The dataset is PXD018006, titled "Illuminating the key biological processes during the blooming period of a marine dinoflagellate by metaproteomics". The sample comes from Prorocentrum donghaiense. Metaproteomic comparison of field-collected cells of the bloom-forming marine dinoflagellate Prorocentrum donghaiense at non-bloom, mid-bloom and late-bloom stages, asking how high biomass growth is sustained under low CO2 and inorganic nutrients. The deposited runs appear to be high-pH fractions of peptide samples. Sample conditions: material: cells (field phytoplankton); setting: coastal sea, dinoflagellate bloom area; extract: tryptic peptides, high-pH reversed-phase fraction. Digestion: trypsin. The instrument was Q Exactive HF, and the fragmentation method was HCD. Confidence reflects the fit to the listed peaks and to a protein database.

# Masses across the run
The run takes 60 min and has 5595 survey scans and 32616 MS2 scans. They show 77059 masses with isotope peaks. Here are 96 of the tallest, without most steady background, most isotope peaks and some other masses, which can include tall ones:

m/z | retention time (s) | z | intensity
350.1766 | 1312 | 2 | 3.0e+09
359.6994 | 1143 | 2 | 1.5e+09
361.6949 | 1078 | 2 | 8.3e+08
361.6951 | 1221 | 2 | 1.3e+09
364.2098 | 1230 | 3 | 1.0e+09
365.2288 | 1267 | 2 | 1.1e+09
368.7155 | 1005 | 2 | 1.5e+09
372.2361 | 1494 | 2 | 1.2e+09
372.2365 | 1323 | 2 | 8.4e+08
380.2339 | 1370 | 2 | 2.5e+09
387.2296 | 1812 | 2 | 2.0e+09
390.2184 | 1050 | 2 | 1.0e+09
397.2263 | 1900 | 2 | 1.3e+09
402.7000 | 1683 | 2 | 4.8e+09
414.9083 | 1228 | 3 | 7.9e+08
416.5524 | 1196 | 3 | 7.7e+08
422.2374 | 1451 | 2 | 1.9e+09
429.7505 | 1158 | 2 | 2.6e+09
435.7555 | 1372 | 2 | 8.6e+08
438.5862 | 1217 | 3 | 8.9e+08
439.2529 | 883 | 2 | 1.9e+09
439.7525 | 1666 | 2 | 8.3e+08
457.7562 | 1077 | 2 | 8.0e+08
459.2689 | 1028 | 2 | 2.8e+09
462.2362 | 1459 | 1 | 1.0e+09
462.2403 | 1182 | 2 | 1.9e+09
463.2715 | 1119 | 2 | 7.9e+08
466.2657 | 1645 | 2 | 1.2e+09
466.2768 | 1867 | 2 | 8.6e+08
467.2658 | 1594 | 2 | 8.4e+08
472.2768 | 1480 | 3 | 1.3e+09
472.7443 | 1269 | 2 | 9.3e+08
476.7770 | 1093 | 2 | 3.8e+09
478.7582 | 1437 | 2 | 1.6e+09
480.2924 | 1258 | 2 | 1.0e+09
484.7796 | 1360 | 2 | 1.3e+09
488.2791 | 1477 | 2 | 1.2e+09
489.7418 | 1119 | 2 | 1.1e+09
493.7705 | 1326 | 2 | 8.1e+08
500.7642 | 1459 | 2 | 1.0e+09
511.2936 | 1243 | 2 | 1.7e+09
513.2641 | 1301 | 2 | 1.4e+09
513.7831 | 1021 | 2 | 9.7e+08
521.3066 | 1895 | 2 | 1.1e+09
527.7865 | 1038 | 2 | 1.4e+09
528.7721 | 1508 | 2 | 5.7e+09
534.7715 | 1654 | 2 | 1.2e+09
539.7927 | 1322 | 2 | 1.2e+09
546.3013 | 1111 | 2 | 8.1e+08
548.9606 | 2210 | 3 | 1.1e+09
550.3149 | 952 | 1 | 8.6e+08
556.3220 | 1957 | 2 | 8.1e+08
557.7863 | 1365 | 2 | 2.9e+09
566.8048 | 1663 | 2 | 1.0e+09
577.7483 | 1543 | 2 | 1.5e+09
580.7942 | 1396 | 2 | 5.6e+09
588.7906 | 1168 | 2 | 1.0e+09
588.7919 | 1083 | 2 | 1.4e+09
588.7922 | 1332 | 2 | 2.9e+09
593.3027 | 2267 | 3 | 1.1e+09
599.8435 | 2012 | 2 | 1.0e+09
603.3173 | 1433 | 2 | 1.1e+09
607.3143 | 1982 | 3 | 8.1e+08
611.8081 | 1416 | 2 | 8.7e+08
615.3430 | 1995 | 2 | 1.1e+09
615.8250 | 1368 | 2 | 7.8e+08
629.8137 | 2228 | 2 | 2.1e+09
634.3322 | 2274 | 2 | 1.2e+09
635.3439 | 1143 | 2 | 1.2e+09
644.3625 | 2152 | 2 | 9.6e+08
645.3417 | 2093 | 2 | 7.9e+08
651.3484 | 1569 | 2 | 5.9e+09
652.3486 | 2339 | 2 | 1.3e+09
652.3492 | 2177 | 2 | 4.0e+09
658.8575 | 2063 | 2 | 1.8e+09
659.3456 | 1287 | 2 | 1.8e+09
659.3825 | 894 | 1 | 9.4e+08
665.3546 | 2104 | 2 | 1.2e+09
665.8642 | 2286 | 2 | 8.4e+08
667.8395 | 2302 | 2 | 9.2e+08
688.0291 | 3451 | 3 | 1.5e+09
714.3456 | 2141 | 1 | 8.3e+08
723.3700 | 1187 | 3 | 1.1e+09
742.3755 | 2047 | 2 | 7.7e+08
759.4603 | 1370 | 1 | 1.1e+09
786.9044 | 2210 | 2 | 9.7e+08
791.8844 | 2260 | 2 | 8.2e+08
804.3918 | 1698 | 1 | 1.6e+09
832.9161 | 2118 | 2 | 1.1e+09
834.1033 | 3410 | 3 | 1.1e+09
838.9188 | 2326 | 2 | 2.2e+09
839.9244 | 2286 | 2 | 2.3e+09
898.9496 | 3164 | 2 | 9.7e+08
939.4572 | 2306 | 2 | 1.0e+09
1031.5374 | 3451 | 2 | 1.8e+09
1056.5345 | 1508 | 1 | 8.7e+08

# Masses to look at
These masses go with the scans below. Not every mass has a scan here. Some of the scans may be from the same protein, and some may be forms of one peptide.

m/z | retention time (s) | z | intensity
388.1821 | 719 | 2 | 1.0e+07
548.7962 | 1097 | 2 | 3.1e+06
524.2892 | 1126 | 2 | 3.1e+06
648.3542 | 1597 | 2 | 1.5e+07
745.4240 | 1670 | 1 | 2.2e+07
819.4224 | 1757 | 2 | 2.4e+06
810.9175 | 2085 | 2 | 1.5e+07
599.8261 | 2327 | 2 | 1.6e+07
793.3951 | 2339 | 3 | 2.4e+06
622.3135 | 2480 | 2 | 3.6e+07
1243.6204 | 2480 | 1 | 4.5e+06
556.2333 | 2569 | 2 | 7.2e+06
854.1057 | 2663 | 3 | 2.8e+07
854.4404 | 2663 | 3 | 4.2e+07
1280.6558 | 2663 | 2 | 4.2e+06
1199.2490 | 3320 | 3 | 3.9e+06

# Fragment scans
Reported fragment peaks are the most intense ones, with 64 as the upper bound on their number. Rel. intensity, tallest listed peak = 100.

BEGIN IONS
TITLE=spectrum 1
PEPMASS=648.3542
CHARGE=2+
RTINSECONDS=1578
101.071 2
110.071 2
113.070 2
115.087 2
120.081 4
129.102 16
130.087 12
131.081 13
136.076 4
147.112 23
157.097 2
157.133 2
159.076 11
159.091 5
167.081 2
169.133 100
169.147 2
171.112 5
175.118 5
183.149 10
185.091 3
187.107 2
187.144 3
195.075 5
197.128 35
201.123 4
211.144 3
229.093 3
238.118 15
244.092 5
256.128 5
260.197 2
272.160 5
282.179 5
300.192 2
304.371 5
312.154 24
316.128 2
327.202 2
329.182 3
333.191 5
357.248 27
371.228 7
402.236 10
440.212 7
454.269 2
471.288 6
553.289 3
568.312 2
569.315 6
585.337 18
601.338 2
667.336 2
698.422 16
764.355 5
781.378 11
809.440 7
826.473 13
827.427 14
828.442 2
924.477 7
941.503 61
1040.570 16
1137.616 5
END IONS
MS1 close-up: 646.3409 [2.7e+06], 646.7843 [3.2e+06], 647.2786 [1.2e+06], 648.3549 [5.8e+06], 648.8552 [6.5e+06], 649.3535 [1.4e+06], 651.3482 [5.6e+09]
Assignments: y1 (147.112), y2 (260.197), y3 (357.248), y4 (471.288), y5 (585.337), y6 (698.422), y7 (826.473), y8 (941.503), y9 (1040.570), y10 (1137.616), y10(2+) (569.315), b2 (159.076), b3 (256.128), y1-H2O (129.102), y1-NH3 (130.087), y4-NH3 (454.269), y5-NH3 (568.312), y8-NH3 (924.477), b3-H2O (238.118), a2 (131.081), internal-SP-CO (157.097), internal-SP-H2O (167.081), internal-PV-CO (169.133), internal-PI-CO (183.149), internal-SP (185.091), internal-PV (197.128), internal-PI (211.144), internal-NN (229.093), internal-DQ (244.092), internal-PVD (312.154), internal-PVDQ (440.212), internal-PVDQIN (667.336), Imm-Q (101.071)
Likeliest peptide: ASPVDQINNPIK
How sure: high, 99%

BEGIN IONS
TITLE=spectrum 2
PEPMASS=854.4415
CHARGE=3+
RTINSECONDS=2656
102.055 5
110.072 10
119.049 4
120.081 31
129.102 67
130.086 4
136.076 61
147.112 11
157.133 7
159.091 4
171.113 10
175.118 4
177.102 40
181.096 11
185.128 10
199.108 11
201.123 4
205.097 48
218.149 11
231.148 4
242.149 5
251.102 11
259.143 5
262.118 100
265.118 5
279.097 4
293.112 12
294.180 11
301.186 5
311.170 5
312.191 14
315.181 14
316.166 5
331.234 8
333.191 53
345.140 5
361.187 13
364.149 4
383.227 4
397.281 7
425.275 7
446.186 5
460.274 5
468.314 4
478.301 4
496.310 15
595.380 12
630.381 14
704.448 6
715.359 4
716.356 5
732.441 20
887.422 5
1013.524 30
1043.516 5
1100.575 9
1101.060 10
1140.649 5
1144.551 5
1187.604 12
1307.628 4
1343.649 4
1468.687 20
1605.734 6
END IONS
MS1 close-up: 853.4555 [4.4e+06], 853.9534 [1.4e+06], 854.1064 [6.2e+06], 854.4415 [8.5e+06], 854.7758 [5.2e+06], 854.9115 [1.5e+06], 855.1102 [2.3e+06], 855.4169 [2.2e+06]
Assignments: y1 (147.112), y2 (218.149), y3 (331.234), y4 (460.274), y6 (630.381), y10 (1013.524), y14 (1468.687), y15 (1605.734), b2 (205.097), b3 (262.118), b4 (361.187), y1-H2O (129.102), y1-NH3 (130.086), y2-NH3 (201.123), y20-NH3(2+) (1043.516), a2 (177.102), a4 (333.191), internal-IA-CO (157.133), internal-AV (171.113), internal-PT-H2O (181.096), internal-IA (185.128), internal-PT (199.108), internal-PTL-H2O (294.180), internal-PTL (312.191), internal-LIAV (397.281), internal-PTLI (425.275), internal-PTLIA (496.310), internal-PTLIAV (595.380), Imm-E (102.055), Imm-H (110.072), Imm-F (120.081)
Likeliest peptide: GFGVPTLIAVHPENDPNGDGLEIAK selected as M+1
How sure: fairly high, 90%

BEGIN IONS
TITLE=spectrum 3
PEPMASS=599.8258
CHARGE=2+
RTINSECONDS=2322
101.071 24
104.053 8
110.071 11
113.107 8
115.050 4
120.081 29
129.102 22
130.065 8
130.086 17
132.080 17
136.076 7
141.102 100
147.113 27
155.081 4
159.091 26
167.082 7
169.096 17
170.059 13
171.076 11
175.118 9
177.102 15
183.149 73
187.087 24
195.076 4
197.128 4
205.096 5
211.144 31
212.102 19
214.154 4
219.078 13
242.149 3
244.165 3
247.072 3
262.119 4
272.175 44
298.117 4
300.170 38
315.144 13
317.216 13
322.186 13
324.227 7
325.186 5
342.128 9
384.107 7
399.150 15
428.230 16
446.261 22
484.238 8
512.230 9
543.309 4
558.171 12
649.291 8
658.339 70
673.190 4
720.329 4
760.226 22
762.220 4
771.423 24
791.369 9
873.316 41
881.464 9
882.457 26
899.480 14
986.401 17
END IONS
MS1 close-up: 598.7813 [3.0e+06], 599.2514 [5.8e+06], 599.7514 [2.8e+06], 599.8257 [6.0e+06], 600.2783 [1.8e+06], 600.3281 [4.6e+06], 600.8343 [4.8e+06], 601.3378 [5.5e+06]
Assignments: y1 (147.113), y3 (317.216), y4 (446.261), y6 (658.339), y7 (771.423), y8 (899.480), b2 (300.170), b3 (428.230), y1-H2O (129.102), y1-NH3 (130.086), y8-H2O (881.464), y8-NH3 (882.457), a2 (272.175), internal-PDE (342.128), internal-PDEG (399.150), internal-PDEGL (512.230), Imm-Q (101.071), Imm-W (159.091)
Likeliest peptide: LWQIPDEGLK
How sure: high, 99%

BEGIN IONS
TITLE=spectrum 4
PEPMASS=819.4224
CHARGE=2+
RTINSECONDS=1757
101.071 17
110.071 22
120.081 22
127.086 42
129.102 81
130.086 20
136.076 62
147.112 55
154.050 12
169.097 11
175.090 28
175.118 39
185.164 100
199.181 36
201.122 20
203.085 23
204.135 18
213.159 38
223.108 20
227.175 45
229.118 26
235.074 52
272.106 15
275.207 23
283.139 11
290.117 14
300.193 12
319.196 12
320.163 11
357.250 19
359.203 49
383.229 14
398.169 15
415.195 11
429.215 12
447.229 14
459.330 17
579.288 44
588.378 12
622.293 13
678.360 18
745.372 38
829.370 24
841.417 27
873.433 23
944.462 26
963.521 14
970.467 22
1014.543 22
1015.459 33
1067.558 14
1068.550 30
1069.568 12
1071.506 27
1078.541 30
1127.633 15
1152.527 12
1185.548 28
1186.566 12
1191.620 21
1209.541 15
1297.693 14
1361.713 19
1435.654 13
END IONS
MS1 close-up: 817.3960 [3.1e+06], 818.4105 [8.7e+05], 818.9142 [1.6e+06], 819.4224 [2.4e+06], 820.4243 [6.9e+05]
Assignments: y1 (147.112), y3 (319.196), y7 (745.372), y9 (873.433), y10 (944.462), b2 (227.175), y1-H2O (129.102), y1-NH3 (130.086), a2 (199.181), Imm-Y (136.076)
Likeliest peptide: LLVGYM(ox)AGAPEEAATK selected as M+1
How sure: medium, 80%
Runners-up: something unlisted - very low, 20%

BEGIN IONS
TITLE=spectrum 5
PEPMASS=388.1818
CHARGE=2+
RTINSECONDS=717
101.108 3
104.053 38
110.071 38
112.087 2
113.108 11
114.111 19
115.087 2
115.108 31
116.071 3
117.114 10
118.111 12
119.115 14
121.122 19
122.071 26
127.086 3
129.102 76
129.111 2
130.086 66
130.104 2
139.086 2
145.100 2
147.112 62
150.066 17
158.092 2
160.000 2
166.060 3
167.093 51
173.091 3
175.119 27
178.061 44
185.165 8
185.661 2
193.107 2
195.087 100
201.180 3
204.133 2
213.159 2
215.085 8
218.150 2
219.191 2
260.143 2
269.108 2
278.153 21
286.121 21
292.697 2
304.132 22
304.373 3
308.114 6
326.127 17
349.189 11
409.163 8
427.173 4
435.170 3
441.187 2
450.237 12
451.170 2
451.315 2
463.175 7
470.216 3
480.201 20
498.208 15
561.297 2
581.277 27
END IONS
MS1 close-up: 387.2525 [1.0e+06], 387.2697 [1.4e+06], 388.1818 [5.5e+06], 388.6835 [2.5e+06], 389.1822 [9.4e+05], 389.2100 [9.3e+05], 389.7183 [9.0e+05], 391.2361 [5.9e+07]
Assignments: y1 (147.112), y2 (278.153), y3 (349.189), y4 (450.237), y5 (581.277), b2 (195.087), b3 (326.127), b4 (427.173), b5 (498.208), y1-H2O (129.102), y1-NH3 (130.086), y2-H2O (260.143), b3-H2O (308.114), b4-H2O (409.163), b5-H2O (480.201), a2 (167.093), a5 (470.216), internal-TA (173.091), internal-HM (269.108), internal-MTA-H2O (286.121), internal-MTA (304.132), internal-MTAM (435.170), internal-HMTA (441.187), Imm-K (101.108), Imm-M (104.053), Imm-H (110.071), y1-H2O isotope (130.104)
Likeliest peptide: GHMTAMK
How sure: fairly high, 85%
Runners-up: something unlisted - very low, 15%

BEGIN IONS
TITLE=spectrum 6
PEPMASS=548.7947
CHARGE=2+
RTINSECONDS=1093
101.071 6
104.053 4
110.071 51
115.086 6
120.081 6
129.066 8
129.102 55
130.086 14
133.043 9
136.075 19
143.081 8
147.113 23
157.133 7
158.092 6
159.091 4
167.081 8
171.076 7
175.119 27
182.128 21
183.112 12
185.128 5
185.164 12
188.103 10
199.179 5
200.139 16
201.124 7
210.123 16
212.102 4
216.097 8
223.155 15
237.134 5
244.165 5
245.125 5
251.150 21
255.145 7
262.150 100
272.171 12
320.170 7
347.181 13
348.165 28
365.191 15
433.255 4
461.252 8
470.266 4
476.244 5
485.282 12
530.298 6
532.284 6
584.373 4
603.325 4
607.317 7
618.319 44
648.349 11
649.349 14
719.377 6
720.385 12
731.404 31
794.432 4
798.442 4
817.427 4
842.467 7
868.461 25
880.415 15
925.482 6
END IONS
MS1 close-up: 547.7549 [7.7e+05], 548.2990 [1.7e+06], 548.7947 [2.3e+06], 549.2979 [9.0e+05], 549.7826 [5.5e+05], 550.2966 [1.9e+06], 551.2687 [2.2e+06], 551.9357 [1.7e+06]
Assignments: y1 (175.119), y2 (262.150), y4 (476.244), y6 (618.319), y7 (731.404), y8 (868.461), b3 (365.191), y1-NH3 (158.092), y2-NH3 (245.125), b2-H2O (210.123), b3-H2O (347.181), b3-NH3 (348.165), b5-NH3 (532.284), b6-NH3 (603.325), a1 (101.071), a2 (200.139), internal-AA-CO (115.086), internal-AA (143.081), internal-LA-CO (157.133), internal-LA (185.128), internal-HL-CO (223.155), internal-VH (237.134), internal-HL (251.150), Imm-H (110.071)
Likeliest peptide: QVHLAAVDSR selected as M+1
How sure: fairly high, 90%

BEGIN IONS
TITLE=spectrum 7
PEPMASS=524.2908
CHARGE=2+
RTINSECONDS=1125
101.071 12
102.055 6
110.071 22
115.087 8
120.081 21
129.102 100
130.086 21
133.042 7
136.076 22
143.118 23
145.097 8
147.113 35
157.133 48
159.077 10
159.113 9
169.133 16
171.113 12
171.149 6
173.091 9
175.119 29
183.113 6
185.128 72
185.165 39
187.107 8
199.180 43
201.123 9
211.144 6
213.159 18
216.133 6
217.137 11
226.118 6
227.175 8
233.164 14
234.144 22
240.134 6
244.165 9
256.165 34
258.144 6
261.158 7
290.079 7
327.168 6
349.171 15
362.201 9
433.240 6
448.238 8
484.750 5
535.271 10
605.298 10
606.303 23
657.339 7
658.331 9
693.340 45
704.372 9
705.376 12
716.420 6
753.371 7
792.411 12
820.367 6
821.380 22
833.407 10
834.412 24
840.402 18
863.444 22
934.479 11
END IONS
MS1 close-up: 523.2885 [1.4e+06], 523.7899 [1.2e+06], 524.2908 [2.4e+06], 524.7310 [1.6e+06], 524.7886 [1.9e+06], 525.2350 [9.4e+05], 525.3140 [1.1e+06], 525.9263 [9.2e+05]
Assignments: y1 (147.113), y2 (234.144), y3 (349.171), y4 (448.238), y5 (535.271), y6 (606.303), y7 (693.340), y8 (792.411), y9 (863.444), y10 (934.479), b2 (185.128), b3 (256.165), y1-H2O (129.102), y1-NH3 (130.086), y2-H2O (216.133), a2 (157.133), internal-AVS-H2O (240.134), internal-AVS (258.144)
Likeliest peptide: LAAVSASVDSK
How sure: fairly high, 90%

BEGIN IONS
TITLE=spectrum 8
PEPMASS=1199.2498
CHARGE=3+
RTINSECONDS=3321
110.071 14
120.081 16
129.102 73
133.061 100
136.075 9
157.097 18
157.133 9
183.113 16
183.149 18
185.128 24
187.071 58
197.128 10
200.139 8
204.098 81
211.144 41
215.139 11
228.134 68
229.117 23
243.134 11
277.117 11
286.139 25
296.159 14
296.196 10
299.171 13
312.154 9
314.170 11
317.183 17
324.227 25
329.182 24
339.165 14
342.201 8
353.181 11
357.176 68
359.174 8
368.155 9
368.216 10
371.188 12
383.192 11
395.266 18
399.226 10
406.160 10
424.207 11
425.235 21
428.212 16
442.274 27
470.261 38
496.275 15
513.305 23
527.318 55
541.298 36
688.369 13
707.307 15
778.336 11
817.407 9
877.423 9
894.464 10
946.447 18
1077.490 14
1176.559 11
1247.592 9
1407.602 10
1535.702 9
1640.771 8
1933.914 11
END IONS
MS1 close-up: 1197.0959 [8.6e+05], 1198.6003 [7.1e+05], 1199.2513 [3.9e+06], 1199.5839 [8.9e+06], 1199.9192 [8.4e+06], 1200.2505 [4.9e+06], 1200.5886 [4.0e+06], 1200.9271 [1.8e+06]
Assignments: y1 (133.061), y2 (204.098), y3 (317.183), y5 (527.318), y8 (894.464), y17 (1933.914), b3 (228.134), b4 (357.176), b5 (470.261), b6 (541.298), b7 (688.369), b8 (817.407), b9 (946.447), b10 (1077.490), b11 (1176.559), b12 (1247.592), y2-NH3 (187.071), y3-H2O (299.171), b4-H2O (339.165), a3 (200.139), a4 (329.182), a6 (513.305), internal-GV-CO (129.102), internal-GV (157.097), internal-LA-CO (157.133), internal-PL-CO (183.149), internal-LA (185.128), internal-PL (211.144), internal-EL-CO (215.139), internal-VE (229.117), internal-EL (243.134), internal-FE (277.117), internal-GVE (286.139), internal-ELA-H2O (296.159), internal-ELA (314.170), internal-PLI (324.227), internal-VEL (342.201), internal-AVGM (359.174), internal-HET (368.155), internal-PLIA (395.266), internal-GVEL (399.226), internal-FEE (406.160), Imm-H (110.071), Imm-F (120.081), Imm-Y (136.075)
Likeliest peptide: AGVELAFEEMVAVGMKPESAYYESLHETPLIAN
How sure: high, 99%

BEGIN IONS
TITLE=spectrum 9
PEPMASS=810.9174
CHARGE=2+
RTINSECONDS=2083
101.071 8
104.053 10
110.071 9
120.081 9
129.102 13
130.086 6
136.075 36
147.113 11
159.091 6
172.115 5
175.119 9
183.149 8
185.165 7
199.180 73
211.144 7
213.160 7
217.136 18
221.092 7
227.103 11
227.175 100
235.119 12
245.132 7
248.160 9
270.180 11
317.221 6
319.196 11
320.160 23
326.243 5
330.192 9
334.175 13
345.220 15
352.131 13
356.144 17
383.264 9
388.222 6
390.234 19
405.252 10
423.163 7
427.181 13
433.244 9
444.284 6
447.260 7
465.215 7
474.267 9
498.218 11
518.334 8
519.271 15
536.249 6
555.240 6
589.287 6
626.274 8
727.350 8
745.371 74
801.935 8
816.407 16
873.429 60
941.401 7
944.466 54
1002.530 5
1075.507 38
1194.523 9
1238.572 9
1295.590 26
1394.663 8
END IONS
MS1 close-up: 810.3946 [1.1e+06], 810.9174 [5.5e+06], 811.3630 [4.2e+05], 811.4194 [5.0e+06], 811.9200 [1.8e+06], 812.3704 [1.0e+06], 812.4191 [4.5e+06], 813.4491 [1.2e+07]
Assignments: y1 (147.113), y2 (248.160), y3 (319.196), y4 (390.234), y5 (519.271), y7 (745.371), y8 (816.407), y9 (873.429), y10 (944.466), y11 (1075.507), y12 (1238.572), y13 (1295.590), y14 (1394.663), b2 (227.175), b3 (326.243), b4 (383.264), y1-H2O (129.102), y1-NH3 (130.086), a2 (199.180), internal-LV-CO (185.165), internal-LV (213.160), internal-GY (221.092), internal-PE (227.103), internal-LVG (270.180), internal-VGY (320.160), internal-GYM (352.131), internal-PEE (356.144), internal-APEE (427.181), internal-LVGY (433.244), internal-PEEAA (498.218), Imm-M (104.053), Imm-Y (136.075)
Likeliest peptide: LLVGYMAGAPEEAATK
How sure: high, 99%

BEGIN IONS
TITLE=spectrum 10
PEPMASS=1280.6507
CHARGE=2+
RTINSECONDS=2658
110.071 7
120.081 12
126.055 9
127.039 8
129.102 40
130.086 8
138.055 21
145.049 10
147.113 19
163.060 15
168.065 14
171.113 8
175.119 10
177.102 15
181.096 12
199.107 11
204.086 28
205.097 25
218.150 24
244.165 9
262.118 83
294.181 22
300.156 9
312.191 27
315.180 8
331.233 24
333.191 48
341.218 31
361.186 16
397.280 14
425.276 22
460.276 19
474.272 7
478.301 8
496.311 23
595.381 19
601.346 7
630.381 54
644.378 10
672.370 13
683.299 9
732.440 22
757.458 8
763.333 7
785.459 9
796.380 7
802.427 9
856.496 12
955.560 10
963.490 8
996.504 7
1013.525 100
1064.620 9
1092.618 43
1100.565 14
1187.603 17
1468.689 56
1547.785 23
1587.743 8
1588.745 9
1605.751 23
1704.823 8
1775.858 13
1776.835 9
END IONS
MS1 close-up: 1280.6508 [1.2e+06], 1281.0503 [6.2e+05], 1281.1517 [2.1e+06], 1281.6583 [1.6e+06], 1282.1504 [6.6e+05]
Assignments: y1 (147.113), y2 (218.150), y3 (331.233), y4 (460.276), y6 (630.381), y8 (802.427), y10 (1013.525), y14 (1468.689), y15 (1605.751), y16 (1704.823), y17 (1775.858), y21(2+) (1100.565), b2 (205.097), b3 (262.118), b4 (361.186), b7 (672.370), b8 (785.459), b9 (856.496), b10 (955.560), b11 (1092.618), b15 (1547.785), y1-H2O (129.102), y1-NH3 (130.086), y10-NH3 (996.504), y15-H2O (1587.743), a2 (177.102), a4 (333.191), a7 (644.378), a8 (757.458), a11 (1064.620), internal-AV (171.113), internal-PT-H2O (181.096), internal-PT (199.107), internal-PTL-H2O (294.181), internal-GLE (300.156), internal-PTL (312.191), internal-LIAV (397.280), internal-PTLI (425.276), internal-PTLIA (496.311), internal-PTLIAV (595.381), Imm-H (110.071), Imm-F (120.081), y15-H2O isotope (1588.745)
Likeliest peptide: GFGVPTLIAVHPENDPNGDGLEIAK
How sure: high, 99%

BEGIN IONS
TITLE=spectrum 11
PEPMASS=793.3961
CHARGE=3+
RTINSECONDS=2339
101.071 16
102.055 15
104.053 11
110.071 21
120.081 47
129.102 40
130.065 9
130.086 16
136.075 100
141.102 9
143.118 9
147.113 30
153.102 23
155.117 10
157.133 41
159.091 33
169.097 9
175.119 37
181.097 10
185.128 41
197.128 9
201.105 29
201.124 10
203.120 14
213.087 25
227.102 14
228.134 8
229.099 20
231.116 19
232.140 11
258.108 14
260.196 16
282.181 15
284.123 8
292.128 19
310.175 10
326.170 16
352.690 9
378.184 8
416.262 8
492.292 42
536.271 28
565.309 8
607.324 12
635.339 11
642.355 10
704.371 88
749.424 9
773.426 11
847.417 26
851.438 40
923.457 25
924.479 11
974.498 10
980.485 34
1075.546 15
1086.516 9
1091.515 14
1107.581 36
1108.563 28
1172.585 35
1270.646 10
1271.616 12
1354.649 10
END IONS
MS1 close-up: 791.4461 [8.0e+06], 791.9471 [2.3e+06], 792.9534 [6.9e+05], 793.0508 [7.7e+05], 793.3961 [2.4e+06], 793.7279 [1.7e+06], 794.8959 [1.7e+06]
Assignments: y1 (175.119), y4 (492.292), y5 (607.324), y6 (704.371), y6(2+) (352.690), y7 (851.438), y8 (980.485), y10 (1271.616), b2 (185.128), b3 (282.181), b7 (749.424), b11 (1107.581), b12 (1270.646), y9-NH3 (1091.515), a2 (157.133), internal-AP-CO (141.102), internal-AP (169.097), internal-PV (197.128), internal-PD (213.087), internal-QE (258.108), internal-PDA (284.123), internal-YQ (292.128), internal-PVRPD (565.309), Imm-Q (101.071), Imm-E (102.055), Imm-F (120.081), Imm-Y (136.075)
Likeliest peptide: LAPVRPDGTAEYQEFPDAFVR
How sure: high, 99%

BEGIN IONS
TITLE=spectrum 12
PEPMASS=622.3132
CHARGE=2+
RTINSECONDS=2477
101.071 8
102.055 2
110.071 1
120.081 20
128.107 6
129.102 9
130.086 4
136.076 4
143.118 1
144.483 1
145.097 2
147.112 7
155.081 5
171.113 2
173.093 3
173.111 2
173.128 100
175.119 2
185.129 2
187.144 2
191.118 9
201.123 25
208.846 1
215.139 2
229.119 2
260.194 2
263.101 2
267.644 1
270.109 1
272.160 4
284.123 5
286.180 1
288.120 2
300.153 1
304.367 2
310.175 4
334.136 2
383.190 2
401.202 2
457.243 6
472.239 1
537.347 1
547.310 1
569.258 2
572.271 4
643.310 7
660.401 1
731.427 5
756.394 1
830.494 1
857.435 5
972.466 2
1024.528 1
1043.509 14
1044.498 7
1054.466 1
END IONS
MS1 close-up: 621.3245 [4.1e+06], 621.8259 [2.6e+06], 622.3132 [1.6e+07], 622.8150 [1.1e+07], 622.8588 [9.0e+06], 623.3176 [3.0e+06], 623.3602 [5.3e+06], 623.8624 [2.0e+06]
Assignments: y1 (147.112), y2 (310.175), y3 (457.243), y4 (572.271), y5 (643.310), y6 (756.394), y7 (857.435), y8 (972.466), y9 (1043.509), b2 (201.123), b3 (272.160), y1-H2O (129.102), y1-NH3 (130.086), a2 (173.128), internal-VA-CO (143.118), internal-VA (171.113), internal-IA (185.129), internal-TI-CO (187.144), internal-TI (215.139), internal-DF (263.101), internal-ADT-H2O (270.109), internal-ADT (288.120), internal-IAD (300.153), internal-ADF (334.136), internal-ADTI (401.202), Imm-F (120.081), Imm-Y (136.076)
Likeliest peptide: TVADTIADFYK
How sure: high, 99%

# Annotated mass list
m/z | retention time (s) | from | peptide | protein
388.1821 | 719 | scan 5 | GHMTAMK | Acetohydroxy-acid reductoisomerase (A0ABN9WGG9)
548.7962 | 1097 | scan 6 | QVHLAAVDSR selected as M+1 | Uncharacterized protein (A0ABN9SRE8)
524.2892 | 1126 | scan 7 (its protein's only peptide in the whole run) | LAAVSASVDSK | Rubredoxin-like domain-containing protein (A0ABN9U039) (rests on one peptide)
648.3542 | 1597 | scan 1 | ASPVDQINNPIK | Uncharacterized protein (A0ABN9SRE8)
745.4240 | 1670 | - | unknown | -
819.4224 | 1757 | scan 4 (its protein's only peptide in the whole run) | LLVGYM(ox)AGAPEEAATK selected as M+1 (uncertain) | Cytochrome b5 heme-binding domain-containing protein (A0ABN9TUR7), if the peptide is right (rests on one peptide)
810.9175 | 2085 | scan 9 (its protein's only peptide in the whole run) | LLVGYMAGAPEEAATK | Cytochrome b5 heme-binding domain-containing protein (A0ABN9TUR7) (rests on one peptide)
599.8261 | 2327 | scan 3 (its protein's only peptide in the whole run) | LWQIPDEGLK | Coronin (A0ABN9UXK7) (rests on one peptide)
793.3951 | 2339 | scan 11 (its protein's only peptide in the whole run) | LAPVRPDGTAEYQEFPDAFVR | Tetratricopeptide repeat protein (A0ABN9QSN9) (rests on one peptide)
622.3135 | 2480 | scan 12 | TVADTIADFYK | Uncharacterized protein (A0ABN9SRE8)
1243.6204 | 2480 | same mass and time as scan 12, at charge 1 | TVADTIADFYK | Uncharacterized protein (A0ABN9SRE8)
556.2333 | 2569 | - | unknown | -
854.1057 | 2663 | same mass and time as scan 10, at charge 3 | GFGVPTLIAVHPENDPNGDGLEIAK | Acetohydroxy-acid reductoisomerase (A0ABN9WGG9)
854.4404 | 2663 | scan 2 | GFGVPTLIAVHPENDPNGDGLEIAK selected as M+1 | Acetohydroxy-acid reductoisomerase (A0ABN9WGG9)
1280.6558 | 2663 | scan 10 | GFGVPTLIAVHPENDPNGDGLEIAK | Acetohydroxy-acid reductoisomerase (A0ABN9WGG9)
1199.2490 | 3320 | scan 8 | AGVELAFEEMVAVGMKPESAYYESLHETPLIAN | Acetohydroxy-acid reductoisomerase (A0ABN9WGG9)

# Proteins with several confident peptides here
- Scans 1, 6 and 12: 3 peptides of Uncharacterized protein (PCOR1329_LOCUS31940, A0ABN9SRE8, Prorocentrum cordatum). These scans cover residues 101-123 and 144-153 of its 347 residues.
- Scans 2, 5, 8 and 10: 3 peptides of Acetohydroxy-acid reductoisomerase (PCOR1329_LOCUS66283, A0ABN9WGG9, Prorocentrum cordatum). These scans cover residues 18-42, 217-249 and 332-338 of its 344 residues.